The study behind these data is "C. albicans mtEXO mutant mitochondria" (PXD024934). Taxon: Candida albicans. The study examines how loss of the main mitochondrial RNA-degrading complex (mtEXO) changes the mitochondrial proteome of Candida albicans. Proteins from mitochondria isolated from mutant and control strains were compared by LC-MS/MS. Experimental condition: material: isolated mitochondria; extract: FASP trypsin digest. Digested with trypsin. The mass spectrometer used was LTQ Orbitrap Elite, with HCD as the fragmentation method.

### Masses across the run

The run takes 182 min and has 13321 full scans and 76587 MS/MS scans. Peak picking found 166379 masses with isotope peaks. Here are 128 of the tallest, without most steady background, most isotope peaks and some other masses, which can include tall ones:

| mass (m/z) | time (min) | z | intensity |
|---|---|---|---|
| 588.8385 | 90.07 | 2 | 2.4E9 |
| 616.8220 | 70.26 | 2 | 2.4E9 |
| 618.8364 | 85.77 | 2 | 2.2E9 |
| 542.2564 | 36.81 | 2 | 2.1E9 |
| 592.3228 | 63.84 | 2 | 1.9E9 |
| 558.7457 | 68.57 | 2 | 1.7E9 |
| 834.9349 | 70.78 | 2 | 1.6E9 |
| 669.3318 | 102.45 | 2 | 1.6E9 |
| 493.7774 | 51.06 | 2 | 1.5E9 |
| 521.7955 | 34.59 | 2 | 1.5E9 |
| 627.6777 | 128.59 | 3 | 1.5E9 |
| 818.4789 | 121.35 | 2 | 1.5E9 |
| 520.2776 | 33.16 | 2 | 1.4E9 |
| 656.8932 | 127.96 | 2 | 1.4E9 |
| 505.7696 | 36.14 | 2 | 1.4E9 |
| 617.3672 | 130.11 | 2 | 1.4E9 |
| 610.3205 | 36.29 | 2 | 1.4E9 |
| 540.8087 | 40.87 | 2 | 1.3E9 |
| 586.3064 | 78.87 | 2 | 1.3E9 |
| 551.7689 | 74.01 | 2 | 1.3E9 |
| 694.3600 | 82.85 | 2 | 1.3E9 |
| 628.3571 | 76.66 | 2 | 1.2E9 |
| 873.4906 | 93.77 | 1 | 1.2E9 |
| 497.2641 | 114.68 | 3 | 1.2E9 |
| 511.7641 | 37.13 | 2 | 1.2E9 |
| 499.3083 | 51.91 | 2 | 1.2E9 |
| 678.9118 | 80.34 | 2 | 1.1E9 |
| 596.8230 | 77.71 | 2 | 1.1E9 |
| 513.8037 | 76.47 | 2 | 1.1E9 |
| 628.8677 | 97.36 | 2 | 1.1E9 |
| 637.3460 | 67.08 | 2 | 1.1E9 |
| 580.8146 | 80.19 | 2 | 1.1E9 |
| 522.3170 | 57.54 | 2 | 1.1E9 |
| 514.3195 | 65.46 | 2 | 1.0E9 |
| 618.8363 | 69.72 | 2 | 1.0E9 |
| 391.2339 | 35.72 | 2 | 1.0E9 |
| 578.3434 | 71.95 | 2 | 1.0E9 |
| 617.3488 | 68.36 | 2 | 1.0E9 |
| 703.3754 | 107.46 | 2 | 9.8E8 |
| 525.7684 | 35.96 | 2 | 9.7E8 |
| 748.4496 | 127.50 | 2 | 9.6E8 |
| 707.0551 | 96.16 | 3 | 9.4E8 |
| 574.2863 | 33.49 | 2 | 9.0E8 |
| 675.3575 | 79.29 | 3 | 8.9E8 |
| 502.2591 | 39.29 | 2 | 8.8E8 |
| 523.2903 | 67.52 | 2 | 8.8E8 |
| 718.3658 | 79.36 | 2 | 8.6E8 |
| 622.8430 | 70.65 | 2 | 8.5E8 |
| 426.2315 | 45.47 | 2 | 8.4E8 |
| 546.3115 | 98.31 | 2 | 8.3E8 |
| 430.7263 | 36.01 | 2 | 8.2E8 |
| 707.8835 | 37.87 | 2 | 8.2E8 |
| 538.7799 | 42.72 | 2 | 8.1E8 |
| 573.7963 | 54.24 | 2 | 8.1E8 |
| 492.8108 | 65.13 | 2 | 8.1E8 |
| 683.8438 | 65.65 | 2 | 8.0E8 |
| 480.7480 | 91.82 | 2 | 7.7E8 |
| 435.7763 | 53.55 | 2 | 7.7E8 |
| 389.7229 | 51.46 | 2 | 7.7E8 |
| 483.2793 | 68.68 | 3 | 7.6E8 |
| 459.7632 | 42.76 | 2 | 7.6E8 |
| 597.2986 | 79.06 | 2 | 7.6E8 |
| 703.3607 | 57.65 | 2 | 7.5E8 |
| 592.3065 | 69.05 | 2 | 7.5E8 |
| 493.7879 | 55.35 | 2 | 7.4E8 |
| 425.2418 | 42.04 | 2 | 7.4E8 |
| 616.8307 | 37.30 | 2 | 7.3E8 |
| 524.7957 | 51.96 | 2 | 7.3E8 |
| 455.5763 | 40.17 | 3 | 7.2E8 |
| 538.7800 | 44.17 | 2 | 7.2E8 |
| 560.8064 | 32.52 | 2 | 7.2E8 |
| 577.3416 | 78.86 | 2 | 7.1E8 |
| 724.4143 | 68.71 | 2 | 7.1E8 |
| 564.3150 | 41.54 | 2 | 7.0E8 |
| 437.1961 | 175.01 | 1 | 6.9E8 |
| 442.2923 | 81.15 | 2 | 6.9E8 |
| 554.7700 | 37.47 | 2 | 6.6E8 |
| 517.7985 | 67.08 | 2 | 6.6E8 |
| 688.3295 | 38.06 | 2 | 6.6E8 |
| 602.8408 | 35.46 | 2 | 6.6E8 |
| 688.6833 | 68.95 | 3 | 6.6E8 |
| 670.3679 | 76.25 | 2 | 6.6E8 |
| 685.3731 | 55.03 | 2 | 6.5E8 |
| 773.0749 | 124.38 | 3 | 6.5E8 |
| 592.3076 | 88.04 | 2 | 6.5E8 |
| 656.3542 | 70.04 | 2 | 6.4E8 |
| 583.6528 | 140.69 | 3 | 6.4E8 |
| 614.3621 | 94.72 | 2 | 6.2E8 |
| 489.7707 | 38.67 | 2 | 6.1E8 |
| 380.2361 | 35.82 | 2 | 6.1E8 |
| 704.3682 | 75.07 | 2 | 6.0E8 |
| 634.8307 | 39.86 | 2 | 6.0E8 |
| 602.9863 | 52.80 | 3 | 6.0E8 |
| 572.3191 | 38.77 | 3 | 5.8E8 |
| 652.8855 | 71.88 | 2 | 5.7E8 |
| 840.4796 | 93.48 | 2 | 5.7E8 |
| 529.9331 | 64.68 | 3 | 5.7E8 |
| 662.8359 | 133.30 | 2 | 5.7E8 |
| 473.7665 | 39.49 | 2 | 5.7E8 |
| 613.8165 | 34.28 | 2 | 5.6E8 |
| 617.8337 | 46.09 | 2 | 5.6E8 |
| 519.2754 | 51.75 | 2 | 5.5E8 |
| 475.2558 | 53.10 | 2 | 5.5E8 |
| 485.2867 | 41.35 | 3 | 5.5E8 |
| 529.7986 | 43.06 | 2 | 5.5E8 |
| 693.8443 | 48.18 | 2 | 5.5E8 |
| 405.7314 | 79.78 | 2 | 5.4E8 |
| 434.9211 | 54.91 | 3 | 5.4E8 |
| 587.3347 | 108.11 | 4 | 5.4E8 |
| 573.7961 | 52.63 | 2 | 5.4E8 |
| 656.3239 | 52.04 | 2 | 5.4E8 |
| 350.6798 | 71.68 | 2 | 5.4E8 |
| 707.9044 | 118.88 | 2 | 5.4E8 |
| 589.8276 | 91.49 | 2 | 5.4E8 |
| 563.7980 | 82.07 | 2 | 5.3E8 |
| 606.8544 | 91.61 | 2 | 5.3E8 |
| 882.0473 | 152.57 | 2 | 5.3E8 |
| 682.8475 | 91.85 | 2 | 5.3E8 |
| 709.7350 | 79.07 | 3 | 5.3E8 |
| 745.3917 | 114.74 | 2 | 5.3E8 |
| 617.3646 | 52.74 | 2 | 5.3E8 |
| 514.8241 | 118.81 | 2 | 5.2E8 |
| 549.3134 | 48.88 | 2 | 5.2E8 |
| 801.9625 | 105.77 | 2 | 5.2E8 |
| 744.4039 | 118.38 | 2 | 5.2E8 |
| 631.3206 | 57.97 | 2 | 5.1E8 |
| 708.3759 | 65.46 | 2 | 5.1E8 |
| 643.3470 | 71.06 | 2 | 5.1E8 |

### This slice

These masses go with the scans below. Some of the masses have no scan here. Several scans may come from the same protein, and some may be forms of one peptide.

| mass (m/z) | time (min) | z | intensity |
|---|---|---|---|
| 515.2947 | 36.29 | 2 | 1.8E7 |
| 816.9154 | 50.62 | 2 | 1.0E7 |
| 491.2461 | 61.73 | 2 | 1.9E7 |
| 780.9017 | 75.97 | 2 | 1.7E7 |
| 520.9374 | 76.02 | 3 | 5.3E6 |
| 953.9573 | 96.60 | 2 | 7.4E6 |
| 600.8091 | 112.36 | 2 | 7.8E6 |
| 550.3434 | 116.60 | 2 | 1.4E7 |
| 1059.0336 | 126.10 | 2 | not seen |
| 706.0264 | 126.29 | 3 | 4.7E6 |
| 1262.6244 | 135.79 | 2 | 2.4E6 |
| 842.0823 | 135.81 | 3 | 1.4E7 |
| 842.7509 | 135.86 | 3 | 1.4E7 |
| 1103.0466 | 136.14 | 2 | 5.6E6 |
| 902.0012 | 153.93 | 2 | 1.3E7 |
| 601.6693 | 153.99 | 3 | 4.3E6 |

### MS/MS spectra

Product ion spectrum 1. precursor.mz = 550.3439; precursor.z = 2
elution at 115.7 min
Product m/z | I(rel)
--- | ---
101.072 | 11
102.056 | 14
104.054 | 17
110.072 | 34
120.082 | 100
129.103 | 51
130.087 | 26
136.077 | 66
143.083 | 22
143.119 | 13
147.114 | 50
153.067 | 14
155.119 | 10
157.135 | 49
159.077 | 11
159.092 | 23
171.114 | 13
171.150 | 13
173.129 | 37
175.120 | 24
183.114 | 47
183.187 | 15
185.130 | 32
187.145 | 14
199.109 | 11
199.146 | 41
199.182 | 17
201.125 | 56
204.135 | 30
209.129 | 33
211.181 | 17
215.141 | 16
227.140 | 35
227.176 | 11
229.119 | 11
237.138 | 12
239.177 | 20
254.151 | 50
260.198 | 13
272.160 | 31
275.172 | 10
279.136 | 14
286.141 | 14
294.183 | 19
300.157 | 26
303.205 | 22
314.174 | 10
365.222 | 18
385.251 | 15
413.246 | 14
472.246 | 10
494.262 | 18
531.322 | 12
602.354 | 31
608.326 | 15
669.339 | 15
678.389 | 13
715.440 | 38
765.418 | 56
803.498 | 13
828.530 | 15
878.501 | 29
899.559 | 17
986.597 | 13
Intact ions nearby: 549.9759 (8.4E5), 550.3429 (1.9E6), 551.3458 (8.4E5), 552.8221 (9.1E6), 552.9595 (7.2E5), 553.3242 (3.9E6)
Best match: LSALLADIVGK
ID confidence: 99%
What each peak is:
mz,ion
129.103,y1-H2O
130.087,y1-NH3
147.114,y1
173.129,a2
183.114,b2-H2O
201.125,b2
204.135,y2
254.151,b3-H2O
272.160,b3
300.157,int(LAD)
303.205,y3
385.251,b4
531.322,y5
602.354,y6
715.440,y7
828.530,y8
899.559,y9
986.597,y10

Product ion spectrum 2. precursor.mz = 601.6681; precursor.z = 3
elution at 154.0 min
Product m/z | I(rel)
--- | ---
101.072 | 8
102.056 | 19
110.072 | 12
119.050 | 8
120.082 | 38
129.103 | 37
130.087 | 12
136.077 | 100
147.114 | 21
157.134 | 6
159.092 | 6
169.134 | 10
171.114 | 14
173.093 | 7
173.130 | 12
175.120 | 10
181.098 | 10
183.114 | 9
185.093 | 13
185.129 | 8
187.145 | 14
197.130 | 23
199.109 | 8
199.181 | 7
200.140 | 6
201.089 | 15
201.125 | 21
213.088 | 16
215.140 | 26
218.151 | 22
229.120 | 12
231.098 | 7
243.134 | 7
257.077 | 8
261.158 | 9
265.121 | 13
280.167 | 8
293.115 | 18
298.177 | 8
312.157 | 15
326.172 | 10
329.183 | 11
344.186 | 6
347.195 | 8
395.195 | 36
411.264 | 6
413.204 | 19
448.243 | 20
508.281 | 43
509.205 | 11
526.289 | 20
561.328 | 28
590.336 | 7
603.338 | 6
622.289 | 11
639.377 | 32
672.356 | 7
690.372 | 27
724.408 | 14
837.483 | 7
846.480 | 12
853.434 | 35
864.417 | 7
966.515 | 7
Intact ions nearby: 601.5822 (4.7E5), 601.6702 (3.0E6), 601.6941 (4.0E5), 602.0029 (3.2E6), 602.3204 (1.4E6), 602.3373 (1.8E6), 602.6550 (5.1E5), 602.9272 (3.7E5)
Best match: DPVTIIPTIYELTEAK
ID confidence: 99%
What each peak is:
mz,ion
102.056,imm. E
129.103,y1-H2O
130.087,y1-NH3
136.077,imm. Y
147.114,y1
169.134,int(PV-CO)
171.114,int(PT-CO)
173.093,int(EA-CO)
181.098,int(PT-H2O)
185.093,a2
187.145,int(TI-CO)
197.130,int(PV)
199.109,int(PT)
200.140,y2-H2O
201.089,int(EA)
201.125,y2-NH3
213.088,b2
215.140,int(TI)
218.151,y2
231.098,int(TE)
243.134,int(EL)
265.121,int(YE-CO)
280.167,int(PVT-H2O)
293.115,int(YE)
298.177,int(PVT)
312.157,b3
326.172,int(ELT-H2O)
329.183,y3-H2O
344.186,int(ELT)
347.195,y3
395.195,b4-H2O
411.264,int(PVTI)
413.204,b4
448.243,y4
508.281,b5-H2O
526.289,b5
561.328,y5
639.377,b6
672.356,y6-H2O
690.372,y6
837.483,b8
853.434,y7
966.515,y8

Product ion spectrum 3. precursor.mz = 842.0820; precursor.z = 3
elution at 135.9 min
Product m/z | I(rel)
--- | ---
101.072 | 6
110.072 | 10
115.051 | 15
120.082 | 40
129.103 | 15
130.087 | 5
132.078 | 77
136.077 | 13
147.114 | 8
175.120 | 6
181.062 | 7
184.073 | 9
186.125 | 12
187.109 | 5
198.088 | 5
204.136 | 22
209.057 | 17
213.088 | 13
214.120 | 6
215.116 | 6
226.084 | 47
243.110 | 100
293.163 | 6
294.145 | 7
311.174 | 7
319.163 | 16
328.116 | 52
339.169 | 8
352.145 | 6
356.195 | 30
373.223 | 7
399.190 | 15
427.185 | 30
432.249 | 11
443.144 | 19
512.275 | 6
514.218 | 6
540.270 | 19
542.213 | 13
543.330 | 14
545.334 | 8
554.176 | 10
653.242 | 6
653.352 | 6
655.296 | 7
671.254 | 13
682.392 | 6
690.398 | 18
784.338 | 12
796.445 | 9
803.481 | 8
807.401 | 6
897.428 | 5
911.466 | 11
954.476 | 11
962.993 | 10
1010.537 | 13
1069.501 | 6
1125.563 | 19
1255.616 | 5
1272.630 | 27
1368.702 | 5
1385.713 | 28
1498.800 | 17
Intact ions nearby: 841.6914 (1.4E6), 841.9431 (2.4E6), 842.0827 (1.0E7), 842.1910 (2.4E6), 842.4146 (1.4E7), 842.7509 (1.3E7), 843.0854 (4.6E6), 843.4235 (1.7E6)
Best match: NQIEDPDDVILFDVDNHLIDGK
ID confidence: 99%
What each peak is:
mz,ion
101.072,imm. Q
110.072,imm. H
120.082,imm. F
129.103,y1-H2O
130.087,y1-NH3
147.114,y1
186.125,y2-H2O
187.109,y2-NH3
204.136,y2
213.088,int(DP)
215.116,a2
226.084,b2-NH3
243.110,b2
319.163,y3
328.116,int(DPD)
339.169,b3-NH3
356.195,b3
427.185,int(PDDV)
432.249,y4
443.144,int(DPDD)
540.270,int(PDDVI)
545.334,y5
653.352,int(PDDVIL)
682.392,y6
911.466,y8
954.476,y17-NH3^2
962.993,y17^2
1010.537,y9
1125.563,y10
1272.630,y11
1385.713,y12
1498.800,y13

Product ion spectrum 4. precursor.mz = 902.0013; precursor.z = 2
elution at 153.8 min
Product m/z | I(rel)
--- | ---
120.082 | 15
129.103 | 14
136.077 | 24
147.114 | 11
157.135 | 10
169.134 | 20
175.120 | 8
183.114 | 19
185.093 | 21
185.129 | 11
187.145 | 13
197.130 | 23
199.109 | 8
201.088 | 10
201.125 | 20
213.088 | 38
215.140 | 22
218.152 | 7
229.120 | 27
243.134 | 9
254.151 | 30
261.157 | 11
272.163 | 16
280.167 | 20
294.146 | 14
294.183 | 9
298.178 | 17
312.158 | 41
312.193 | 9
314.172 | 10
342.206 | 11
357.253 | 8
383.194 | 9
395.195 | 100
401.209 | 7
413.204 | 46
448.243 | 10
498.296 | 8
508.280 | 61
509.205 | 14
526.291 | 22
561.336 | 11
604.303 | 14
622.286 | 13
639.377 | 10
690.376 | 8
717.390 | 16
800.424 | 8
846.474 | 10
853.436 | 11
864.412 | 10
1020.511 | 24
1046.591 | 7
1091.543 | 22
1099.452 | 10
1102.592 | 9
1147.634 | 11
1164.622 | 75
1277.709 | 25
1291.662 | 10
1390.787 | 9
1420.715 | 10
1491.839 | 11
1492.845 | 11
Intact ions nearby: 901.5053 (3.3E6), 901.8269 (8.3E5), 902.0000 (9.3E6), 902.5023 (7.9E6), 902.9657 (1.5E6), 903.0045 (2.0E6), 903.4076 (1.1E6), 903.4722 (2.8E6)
Same neutral mass as scan 2, in a different charge state and at about the same time. Shared peaks include scan 2's b4, b5, b6, y1, y2, y4, y6 and y7.
Best match: DPVTIIPTIYELTEAK
ID confidence: 99%
What each peak is:
mz,ion
129.103,y1-H2O
136.077,imm. Y
147.114,y1
169.134,int(PV-CO)
185.093,a2
187.145,int(TI-CO)
197.130,int(PV)
199.109,int(PT)
201.088,int(EA)
201.125,y2-NH3
213.088,b2
215.140,int(TI)
218.152,y2
243.134,int(EL)
280.167,int(PVT-H2O)
294.146,b3-H2O
294.183,int(IPT-H2O)
298.178,int(PVT)
312.158,b3
312.193,int(IPT)
395.195,b4-H2O
413.204,b4
448.243,y4
498.296,a5
508.280,b5-H2O
526.291,b5
604.303,int(PTIYE)
639.377,b6
690.376,y6
717.390,int(PTIYEL)
853.436,y7
1164.622,y10
1277.709,y11
1390.787,y12
1491.839,y13
1492.845,y13+i

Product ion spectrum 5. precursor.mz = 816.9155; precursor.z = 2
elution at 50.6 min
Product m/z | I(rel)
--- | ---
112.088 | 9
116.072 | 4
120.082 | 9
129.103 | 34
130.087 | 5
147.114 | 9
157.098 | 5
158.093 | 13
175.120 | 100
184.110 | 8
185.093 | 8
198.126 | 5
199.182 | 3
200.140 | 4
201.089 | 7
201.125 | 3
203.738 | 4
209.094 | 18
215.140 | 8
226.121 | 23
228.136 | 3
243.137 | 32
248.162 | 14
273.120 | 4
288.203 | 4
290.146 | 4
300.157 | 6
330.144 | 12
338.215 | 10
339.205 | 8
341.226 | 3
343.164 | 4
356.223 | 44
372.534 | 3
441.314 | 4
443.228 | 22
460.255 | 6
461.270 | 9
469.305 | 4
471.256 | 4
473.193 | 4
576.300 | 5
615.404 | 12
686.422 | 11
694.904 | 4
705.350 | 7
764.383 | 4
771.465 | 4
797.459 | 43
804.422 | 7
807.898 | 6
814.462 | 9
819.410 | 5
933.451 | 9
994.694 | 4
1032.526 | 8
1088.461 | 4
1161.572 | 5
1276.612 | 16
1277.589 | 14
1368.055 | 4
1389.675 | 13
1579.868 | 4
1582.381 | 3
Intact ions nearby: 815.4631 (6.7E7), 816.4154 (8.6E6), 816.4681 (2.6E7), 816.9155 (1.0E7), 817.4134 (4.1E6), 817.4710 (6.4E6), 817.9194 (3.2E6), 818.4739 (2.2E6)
Best match: NKIDEVEVEDNVTK selected as M+1
ID confidence: 99%
What each peak is:
mz,ion
129.103,y1-H2O
130.087,y1-NH3
147.114,y1
226.121,b2-NH3
248.162,y2
338.215,b3-H2O
339.205,b3-NH3
356.223,b3
461.270,y4
471.256,b4
473.193,int(DEVE)
576.300,y5
705.350,y6
804.422,y7
807.898,p-NH3^2
933.451,y8
1032.526,y9
1161.572,y10
1276.612,y11
1389.675,y12

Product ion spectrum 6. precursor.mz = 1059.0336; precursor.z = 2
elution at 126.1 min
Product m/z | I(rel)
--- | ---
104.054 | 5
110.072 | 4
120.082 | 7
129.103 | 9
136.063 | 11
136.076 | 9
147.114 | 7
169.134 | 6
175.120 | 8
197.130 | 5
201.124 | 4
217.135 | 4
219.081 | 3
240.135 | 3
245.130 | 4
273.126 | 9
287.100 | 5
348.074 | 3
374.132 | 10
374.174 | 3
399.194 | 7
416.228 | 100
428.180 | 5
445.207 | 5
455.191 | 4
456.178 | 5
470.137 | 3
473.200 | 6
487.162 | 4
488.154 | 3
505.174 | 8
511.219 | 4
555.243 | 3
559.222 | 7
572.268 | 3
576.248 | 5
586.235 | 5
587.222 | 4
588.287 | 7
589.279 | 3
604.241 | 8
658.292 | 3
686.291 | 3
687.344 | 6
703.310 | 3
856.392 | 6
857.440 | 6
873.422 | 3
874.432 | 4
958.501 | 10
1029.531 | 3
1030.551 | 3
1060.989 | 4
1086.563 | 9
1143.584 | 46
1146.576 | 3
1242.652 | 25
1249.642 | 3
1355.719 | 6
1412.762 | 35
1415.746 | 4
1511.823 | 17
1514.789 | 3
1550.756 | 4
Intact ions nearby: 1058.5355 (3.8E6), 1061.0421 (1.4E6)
Best match: MSGNDVVGLVGGATGLVGDPSGR selected as M+2
ID confidence: 99%
What each peak is:
mz,ion
104.054,imm. M
175.120,y1
219.081,b2
287.100,int(GND)
374.132,int(SGND)
399.194,y4-NH3
416.228,y4
487.162,b5-H2O
488.154,b5-NH3
505.174,b5
576.248,a6
586.235,b6-H2O
587.222,b6-NH3
588.287,y6
604.241,b6
686.291,b7-NH3
687.344,y7
703.310,b7
856.392,b9-NH3
857.440,y9
873.422,b9
874.432,b9+i
958.501,y10
1029.531,y11
1086.563,y12
1143.584,y13
1242.652,y14
1355.719,y15
1412.762,y16
1511.823,y17

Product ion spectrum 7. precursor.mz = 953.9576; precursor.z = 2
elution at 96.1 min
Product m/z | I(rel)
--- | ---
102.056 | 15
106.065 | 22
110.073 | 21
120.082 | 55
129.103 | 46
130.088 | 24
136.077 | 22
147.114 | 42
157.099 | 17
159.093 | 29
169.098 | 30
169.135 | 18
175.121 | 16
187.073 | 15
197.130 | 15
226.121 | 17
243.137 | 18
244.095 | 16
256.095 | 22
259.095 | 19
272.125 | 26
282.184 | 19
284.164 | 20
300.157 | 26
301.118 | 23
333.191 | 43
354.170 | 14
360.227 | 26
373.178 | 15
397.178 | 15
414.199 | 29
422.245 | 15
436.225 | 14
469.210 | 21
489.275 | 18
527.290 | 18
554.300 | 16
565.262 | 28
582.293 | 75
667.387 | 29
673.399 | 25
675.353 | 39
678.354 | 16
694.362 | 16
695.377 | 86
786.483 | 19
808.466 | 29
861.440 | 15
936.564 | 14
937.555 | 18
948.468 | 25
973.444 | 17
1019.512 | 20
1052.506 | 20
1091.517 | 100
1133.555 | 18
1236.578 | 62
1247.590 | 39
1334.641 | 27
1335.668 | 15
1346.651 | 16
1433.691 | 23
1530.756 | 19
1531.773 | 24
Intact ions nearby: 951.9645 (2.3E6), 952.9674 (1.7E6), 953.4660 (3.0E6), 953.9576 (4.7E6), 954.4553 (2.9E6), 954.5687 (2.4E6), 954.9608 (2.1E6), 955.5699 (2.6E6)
Best match: VGDTTSVNNASWWENVK
ID confidence: 99%
What each peak is:
mz,ion
102.056,imm. E
129.103,a2
130.088,y1-NH3
147.114,y1
157.099,b2
159.093,imm. W
272.125,b3
360.227,y3
373.178,b4
489.275,y4
675.353,y5
861.440,y6
948.468,y7
1019.512,y8
1133.555,y9
1247.590,y10
1346.651,y11
1433.691,y12

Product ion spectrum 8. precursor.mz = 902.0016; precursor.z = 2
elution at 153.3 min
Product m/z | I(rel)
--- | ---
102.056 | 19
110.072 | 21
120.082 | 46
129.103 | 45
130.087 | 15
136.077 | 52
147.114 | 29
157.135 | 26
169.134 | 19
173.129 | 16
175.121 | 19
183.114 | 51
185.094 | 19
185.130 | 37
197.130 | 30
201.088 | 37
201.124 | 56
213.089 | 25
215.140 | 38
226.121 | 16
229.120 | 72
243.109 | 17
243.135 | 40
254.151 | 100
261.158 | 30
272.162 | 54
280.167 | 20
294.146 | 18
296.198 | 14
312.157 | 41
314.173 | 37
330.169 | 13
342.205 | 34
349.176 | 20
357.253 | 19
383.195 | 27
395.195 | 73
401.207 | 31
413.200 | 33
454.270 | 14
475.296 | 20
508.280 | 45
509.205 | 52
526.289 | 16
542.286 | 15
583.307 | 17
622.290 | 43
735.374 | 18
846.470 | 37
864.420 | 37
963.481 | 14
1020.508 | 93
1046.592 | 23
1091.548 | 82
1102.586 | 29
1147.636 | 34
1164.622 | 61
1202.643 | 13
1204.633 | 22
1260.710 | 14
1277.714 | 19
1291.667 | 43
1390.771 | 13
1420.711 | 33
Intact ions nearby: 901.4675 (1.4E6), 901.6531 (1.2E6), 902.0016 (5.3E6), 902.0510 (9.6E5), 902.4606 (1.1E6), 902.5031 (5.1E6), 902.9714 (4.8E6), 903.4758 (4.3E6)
The same precursor as scan 4. Recurring here: scan 4's b2, b3, b4, b5, y1, y10 and y11.
Best match: DPVTIIPTIYELTEAK
ID confidence: 90%
What each peak is:
mz,ion
102.056,imm. E
129.103,y1-H2O
130.087,y1-NH3
136.077,imm. Y
147.114,y1
185.094,a2
201.124,y2-NH3
213.089,b2
294.146,b3-H2O
312.157,b3
330.169,y3-NH3
395.195,b4-H2O
413.200,b4
508.280,b5-H2O
526.289,b5
1164.622,y10
1277.714,y11

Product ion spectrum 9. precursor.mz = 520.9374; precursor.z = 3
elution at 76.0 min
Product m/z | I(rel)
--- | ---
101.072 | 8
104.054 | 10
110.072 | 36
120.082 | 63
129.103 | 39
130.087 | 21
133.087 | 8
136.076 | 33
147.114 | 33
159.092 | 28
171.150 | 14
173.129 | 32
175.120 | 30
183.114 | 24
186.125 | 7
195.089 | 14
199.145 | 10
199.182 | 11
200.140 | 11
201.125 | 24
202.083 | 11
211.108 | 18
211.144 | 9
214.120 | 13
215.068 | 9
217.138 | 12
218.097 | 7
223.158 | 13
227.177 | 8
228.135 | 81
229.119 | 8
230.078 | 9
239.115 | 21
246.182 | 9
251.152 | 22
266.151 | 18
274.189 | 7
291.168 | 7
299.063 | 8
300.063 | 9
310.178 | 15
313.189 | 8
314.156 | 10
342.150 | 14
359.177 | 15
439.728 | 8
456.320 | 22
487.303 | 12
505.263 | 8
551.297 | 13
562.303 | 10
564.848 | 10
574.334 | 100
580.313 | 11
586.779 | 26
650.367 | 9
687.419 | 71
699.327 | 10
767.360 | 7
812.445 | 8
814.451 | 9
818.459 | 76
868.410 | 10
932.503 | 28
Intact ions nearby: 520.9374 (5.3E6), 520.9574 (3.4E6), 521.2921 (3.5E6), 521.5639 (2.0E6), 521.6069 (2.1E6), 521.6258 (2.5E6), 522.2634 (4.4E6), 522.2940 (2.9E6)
Best match: HLIESITDDNLYK
ID confidence: 99%
What each peak is:
mz,ion
110.072,imm. H
129.103,y1-H2O
130.087,y1-NH3
136.076,imm. Y
147.114,y1
223.158,a2
251.152,b2
310.178,y2
562.303,b5-H2O
580.313,b5
767.360,y6
868.410,y7
Further peaks fit a co-eluting peptide: THVNVVVIGHVDSGK (3+, m/z 520.96): b2 239.115, y3 291.168, y5 505.263, b5 551.297, b6 650.367

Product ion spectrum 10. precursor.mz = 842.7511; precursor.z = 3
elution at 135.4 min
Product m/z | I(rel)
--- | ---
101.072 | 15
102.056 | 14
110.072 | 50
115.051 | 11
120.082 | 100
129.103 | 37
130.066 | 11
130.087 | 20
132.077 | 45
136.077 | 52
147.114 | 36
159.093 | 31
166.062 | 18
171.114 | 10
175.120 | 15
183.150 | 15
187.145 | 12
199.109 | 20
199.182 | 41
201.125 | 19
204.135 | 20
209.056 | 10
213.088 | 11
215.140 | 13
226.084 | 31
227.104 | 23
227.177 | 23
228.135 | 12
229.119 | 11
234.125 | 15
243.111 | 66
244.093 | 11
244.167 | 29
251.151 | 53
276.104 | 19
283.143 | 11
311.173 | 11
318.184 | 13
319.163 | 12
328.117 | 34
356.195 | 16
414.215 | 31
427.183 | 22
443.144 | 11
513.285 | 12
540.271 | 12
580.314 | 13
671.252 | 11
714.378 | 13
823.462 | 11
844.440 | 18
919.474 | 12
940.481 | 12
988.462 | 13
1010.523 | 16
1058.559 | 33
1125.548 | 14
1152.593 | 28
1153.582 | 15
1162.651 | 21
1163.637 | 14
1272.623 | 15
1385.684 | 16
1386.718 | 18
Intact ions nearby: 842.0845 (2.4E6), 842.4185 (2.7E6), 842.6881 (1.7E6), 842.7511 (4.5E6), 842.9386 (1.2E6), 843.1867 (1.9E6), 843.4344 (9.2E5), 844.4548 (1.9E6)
Best match: NQIEDPDDVILFDVDNHLIDGK selected as M+2
ID confidence: 90%
What each peak is:
mz,ion
101.072,imm. Q
102.056,imm. E
110.072,imm. H
120.082,imm. F
129.103,y1-H2O
130.087,y1-NH3
147.114,y1
204.135,y2
226.084,b2-NH3
243.111,b2
319.163,y3
328.117,int(DPD)
356.195,b3
427.183,int(PDDV)
443.144,int(DPDD)
540.271,int(PDDVI)
1010.523,y9
1125.548,y10
1272.623,y11
1385.684,y12

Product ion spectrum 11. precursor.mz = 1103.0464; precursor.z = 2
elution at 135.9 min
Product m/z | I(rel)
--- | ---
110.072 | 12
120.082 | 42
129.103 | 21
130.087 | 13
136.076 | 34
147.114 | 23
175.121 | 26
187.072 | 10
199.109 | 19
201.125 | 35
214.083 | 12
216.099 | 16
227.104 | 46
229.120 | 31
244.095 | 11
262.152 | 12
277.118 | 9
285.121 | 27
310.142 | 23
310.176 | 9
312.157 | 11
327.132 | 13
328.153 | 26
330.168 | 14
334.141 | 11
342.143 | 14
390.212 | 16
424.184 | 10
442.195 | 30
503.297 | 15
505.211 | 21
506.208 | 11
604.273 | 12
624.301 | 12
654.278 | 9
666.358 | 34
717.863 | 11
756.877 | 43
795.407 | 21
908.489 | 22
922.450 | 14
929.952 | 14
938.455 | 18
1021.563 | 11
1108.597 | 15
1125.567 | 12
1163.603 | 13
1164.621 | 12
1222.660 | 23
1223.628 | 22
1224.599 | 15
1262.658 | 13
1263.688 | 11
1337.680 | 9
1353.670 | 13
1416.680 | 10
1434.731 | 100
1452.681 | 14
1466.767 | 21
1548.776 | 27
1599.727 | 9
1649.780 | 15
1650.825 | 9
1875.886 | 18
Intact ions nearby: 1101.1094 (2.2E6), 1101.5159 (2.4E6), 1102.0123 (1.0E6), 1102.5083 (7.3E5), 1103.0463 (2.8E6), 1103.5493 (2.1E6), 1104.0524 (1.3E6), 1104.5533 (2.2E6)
Best match: DLTPETNPDNSLLEYLQSR
ID confidence: 99%
What each peak is:
mz,ion
136.076,imm. Y
175.121,y1
199.109,int(TP)
201.125,a2
216.099,int(TN)
227.104,int(PE)
229.120,b2
262.152,y2
310.142,int(TPE-H2O)
312.157,b3-H2O
327.132,int(NPD)
328.153,int(TPE)
330.168,b3
390.212,y3
442.195,int(PETN)
503.297,y4
654.278,int(PETNPD)
666.358,y5
717.863,y12^2
795.407,y6
908.489,y7
929.952,y16-NH3^2
938.455,y16^2
1021.563,y8
1108.597,y9
1222.660,y10
1337.680,y11
1434.731,y12
1548.776,y13
1875.886,y16

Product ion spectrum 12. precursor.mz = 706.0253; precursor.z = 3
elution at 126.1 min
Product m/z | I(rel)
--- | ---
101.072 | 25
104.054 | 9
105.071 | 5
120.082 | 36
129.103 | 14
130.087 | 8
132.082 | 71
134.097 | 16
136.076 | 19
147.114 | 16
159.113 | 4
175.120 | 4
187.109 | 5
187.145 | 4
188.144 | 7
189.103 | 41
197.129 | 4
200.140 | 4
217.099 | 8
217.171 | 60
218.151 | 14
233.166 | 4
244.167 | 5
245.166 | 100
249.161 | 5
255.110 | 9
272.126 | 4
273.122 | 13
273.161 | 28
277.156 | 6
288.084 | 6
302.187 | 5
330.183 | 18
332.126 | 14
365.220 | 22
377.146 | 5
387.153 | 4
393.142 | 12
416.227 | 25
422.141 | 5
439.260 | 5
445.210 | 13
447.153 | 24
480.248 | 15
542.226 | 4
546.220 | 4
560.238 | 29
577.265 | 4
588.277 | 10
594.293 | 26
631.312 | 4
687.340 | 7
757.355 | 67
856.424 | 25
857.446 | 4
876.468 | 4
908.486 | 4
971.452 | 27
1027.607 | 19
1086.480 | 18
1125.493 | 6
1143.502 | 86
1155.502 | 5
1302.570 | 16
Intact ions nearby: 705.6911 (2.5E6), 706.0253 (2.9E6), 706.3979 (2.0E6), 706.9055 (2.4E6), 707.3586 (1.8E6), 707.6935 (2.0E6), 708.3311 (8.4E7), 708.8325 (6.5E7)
Best match: MSGNDVVGLVGGATGLVGDPSGR selected as M+1
ID confidence: 60%
Not ruled out: something unlisted - 40%
What each peak is:
mz,ion
104.054,imm. M
175.120,y1
416.227,y4
588.277,y6
687.340,y7
857.446,y9

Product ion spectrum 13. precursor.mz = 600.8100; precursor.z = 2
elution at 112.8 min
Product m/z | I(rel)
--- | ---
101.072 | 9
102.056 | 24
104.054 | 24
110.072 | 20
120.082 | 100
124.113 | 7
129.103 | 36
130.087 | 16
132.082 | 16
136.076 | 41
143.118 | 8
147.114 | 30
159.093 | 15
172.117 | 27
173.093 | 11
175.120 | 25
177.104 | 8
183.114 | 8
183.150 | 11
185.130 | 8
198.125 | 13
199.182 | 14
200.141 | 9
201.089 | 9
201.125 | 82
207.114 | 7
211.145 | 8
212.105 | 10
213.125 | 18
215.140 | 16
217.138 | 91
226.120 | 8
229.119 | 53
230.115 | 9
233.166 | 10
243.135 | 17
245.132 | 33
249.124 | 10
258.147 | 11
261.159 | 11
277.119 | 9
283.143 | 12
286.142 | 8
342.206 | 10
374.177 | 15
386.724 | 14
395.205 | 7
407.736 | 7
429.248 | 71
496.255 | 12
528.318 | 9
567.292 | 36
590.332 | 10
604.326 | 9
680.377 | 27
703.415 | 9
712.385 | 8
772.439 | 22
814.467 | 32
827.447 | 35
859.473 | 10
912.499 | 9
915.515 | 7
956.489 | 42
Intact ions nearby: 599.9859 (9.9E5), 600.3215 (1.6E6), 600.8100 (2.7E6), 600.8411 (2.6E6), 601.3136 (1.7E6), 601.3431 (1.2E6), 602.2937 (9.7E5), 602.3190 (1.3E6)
Best match: MLEFLATYGR
ID confidence: 99%
What each peak is:
mz,ion
102.056,imm. E
104.054,imm. M
120.082,imm. F
136.076,imm. Y
175.120,y1
217.138,a2
245.132,b2
374.177,b3
395.205,y3
496.255,y4
567.292,y5
680.377,y6
827.447,y7
956.489,y8
Further peaks fit a co-eluting peptide: DLLSPFVPNAK (2+, m/z 600.84): y1 147.114, b2 229.119, b3 342.206, y4 429.248, y5 528.318, y7 772.439, y8 859.473

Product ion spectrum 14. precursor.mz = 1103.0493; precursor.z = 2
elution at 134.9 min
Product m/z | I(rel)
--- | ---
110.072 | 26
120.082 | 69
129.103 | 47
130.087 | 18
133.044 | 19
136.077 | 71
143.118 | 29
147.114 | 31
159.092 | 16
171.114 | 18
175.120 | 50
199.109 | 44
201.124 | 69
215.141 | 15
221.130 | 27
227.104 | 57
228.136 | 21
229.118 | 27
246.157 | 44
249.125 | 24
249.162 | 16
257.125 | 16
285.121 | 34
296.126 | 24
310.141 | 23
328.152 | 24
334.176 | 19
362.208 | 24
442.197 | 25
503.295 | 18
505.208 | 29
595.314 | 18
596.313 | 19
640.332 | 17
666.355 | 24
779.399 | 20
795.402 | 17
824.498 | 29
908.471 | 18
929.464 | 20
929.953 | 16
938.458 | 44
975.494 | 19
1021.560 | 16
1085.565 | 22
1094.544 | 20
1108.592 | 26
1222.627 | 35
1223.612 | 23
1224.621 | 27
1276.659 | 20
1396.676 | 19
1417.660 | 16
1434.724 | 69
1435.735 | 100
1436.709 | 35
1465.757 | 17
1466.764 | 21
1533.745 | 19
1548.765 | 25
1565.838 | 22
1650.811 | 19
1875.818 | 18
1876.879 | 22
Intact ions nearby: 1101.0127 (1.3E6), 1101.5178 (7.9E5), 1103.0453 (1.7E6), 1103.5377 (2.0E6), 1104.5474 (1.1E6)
The same precursor as scan 11. Shared peaks include that scan's y5, y6, y7, y8, y9, y12, y13 and y16^2.
Best match: DLTPETNPDNSLLEYLQSR
ID confidence: 90%
What each peak is:
mz,ion
136.077,imm. Y
175.120,y1
201.124,a2
229.118,b2
310.141,int(TPE-H2O)
328.152,int(TPE)
503.295,y4
640.332,int(PDNSLL)
666.355,y5
795.402,y6
908.471,y7
929.464,y16-H2O^2
929.953,y16-NH3^2
938.458,y16^2
1021.560,y8
1094.544,p-NH3^2
1108.592,y9
1222.627,y10
1434.724,y12
1435.735,y12+i
1548.765,y13

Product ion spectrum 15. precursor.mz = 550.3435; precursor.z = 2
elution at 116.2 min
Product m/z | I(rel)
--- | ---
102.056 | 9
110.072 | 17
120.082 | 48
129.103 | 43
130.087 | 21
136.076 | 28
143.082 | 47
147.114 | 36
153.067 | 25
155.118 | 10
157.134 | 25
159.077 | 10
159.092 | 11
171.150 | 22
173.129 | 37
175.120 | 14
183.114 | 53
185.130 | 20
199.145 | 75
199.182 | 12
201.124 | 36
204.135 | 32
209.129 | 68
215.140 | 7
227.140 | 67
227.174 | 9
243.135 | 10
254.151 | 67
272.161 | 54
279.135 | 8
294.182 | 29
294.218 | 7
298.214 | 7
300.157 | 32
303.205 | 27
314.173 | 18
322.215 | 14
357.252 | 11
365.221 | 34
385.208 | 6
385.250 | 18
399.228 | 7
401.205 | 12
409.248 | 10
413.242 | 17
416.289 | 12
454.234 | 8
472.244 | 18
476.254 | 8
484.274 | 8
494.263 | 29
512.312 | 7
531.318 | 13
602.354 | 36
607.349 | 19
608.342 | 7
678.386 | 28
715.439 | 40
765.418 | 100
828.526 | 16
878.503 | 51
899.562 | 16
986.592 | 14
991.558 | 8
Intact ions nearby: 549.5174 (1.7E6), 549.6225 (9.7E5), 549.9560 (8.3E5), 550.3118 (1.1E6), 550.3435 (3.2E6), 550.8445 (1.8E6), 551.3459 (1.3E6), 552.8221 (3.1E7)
The same precursor as scan 1. Recurring here: that scan's y2, y3, y5, y6, y7, y8, y9 and y10.
Best match: LSALLADIVGK
ID confidence: 99%
What each peak is:
mz,ion
129.103,y1-H2O
130.087,y1-NH3
147.114,y1
173.129,a2
183.114,b2-H2O
201.124,b2
204.135,y2
254.151,b3-H2O
272.161,b3
298.214,int(ALL)
300.157,int(LAD)
303.205,y3
357.252,a4
385.208,int(DIVG)
385.250,b4
399.228,int(ADIV)
413.242,int(LLAD)
416.289,y4
531.318,y5
602.354,y6
715.439,y7
828.526,y8
899.562,y9
986.592,y10

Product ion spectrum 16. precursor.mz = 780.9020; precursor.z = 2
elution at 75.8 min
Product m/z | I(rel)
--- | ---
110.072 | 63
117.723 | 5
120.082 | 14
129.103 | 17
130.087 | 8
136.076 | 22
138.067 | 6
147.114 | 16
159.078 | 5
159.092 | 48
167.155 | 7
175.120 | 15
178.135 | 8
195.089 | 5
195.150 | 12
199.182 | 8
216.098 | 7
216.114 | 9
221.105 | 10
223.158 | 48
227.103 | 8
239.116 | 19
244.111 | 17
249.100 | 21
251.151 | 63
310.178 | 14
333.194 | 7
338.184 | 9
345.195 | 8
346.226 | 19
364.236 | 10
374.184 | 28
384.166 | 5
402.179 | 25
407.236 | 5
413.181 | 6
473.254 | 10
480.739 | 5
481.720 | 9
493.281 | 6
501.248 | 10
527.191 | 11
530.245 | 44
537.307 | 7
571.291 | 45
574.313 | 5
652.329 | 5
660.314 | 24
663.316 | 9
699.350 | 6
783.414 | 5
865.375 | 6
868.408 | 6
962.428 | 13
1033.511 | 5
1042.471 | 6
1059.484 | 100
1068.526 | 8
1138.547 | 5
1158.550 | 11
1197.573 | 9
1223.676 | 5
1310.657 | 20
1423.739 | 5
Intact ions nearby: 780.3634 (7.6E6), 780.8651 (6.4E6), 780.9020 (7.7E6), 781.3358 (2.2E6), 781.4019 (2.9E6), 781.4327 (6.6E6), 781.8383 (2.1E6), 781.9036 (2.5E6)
The same neutral mass as scan 9, at another charge and at about the same time. Shared peaks include that scan's b2, y1, y2 and y7.
Best match: HLIESITDDNLYK
ID confidence: 99%
What each peak is:
mz,ion
110.072,imm. H
129.103,y1-H2O
130.087,y1-NH3
136.076,imm. Y
147.114,y1
223.158,a2
251.151,b2
310.178,y2
346.226,b3-H2O
364.236,b3
493.281,b4
537.307,y4
652.329,y5
868.408,y7
1068.526,y9
1138.547,b10
1197.573,y10
1310.657,y11
1423.739,y12
Further peaks fit a co-eluting peptide: SAGWVPPSDEEMVR (2+, m/z 780.36): b2 159.078, y1 175.120, b3 216.098, b4 402.179, b5 501.248, y5 663.316, y7 865.375, y8 962.428, y9 1059.484, y10 1158.550

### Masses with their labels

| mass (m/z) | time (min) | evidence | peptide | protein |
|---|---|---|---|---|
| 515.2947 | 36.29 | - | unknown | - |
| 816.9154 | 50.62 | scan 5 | NKIDEVEVEDNVTK selected as M+1 | Tyrosine--tRNA ligase (Q59WU2) |
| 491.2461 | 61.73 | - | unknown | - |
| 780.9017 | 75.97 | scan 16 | HLIESITDDNLYK | Tyrosine--tRNA ligase (Q59WU2) |
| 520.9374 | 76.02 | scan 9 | HLIESITDDNLYK | Tyrosine--tRNA ligase (Q59WU2) |
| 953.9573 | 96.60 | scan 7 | VGDTTSVNNASWWENVK | Tyrosine--tRNA ligase (Q59WU2) |
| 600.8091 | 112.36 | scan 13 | MLEFLATYGR | Tyrosine--tRNA ligase (Q59WU2) |
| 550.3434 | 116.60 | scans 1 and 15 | LSALLADIVGK | Tyrosine--tRNA ligase (Q59WU2) |
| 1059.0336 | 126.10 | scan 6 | MSGNDVVGLVGGATGLVGDPSGR selected as M+2 | Tyrosine--tRNA ligase (Q59WU2) |
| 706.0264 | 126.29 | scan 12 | MSGNDVVGLVGGATGLVGDPSGR selected as M+1 (uncertain) | Tyrosine--tRNA ligase (Q59WU2), if the peptide is right |
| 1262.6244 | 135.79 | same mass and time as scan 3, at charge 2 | NQIEDPDDVILFDVDNHLIDGK | Tyrosine--tRNA ligase (Q59WU2) |
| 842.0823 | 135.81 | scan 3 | NQIEDPDDVILFDVDNHLIDGK | Tyrosine--tRNA ligase (Q59WU2) |
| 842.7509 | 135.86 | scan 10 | NQIEDPDDVILFDVDNHLIDGK selected as M+2 | Tyrosine--tRNA ligase (Q59WU2) |
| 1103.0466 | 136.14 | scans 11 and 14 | DLTPETNPDNSLLEYLQSR | Tyrosine--tRNA ligase (Q59WU2) |
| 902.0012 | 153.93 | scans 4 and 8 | DPVTIIPTIYELTEAK | Tyrosine--tRNA ligase (Q59WU2) |
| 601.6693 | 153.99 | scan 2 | DPVTIIPTIYELTEAK | Tyrosine--tRNA ligase (Q59WU2) |

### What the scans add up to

- Scans 1, 2, 3, 4, 5, 6, 7, 8, 9, 10, 11, 13, 14, 15 and 16: 9 peptides of Tyrosine--tRNA ligase (CAALFM_C601050WA, Q59WU2). These scans cover residues 25-72, 111-133, 138-151, 178-204, 432-442 and 463-484 of its 501 residues. Scan 12 may belong here too.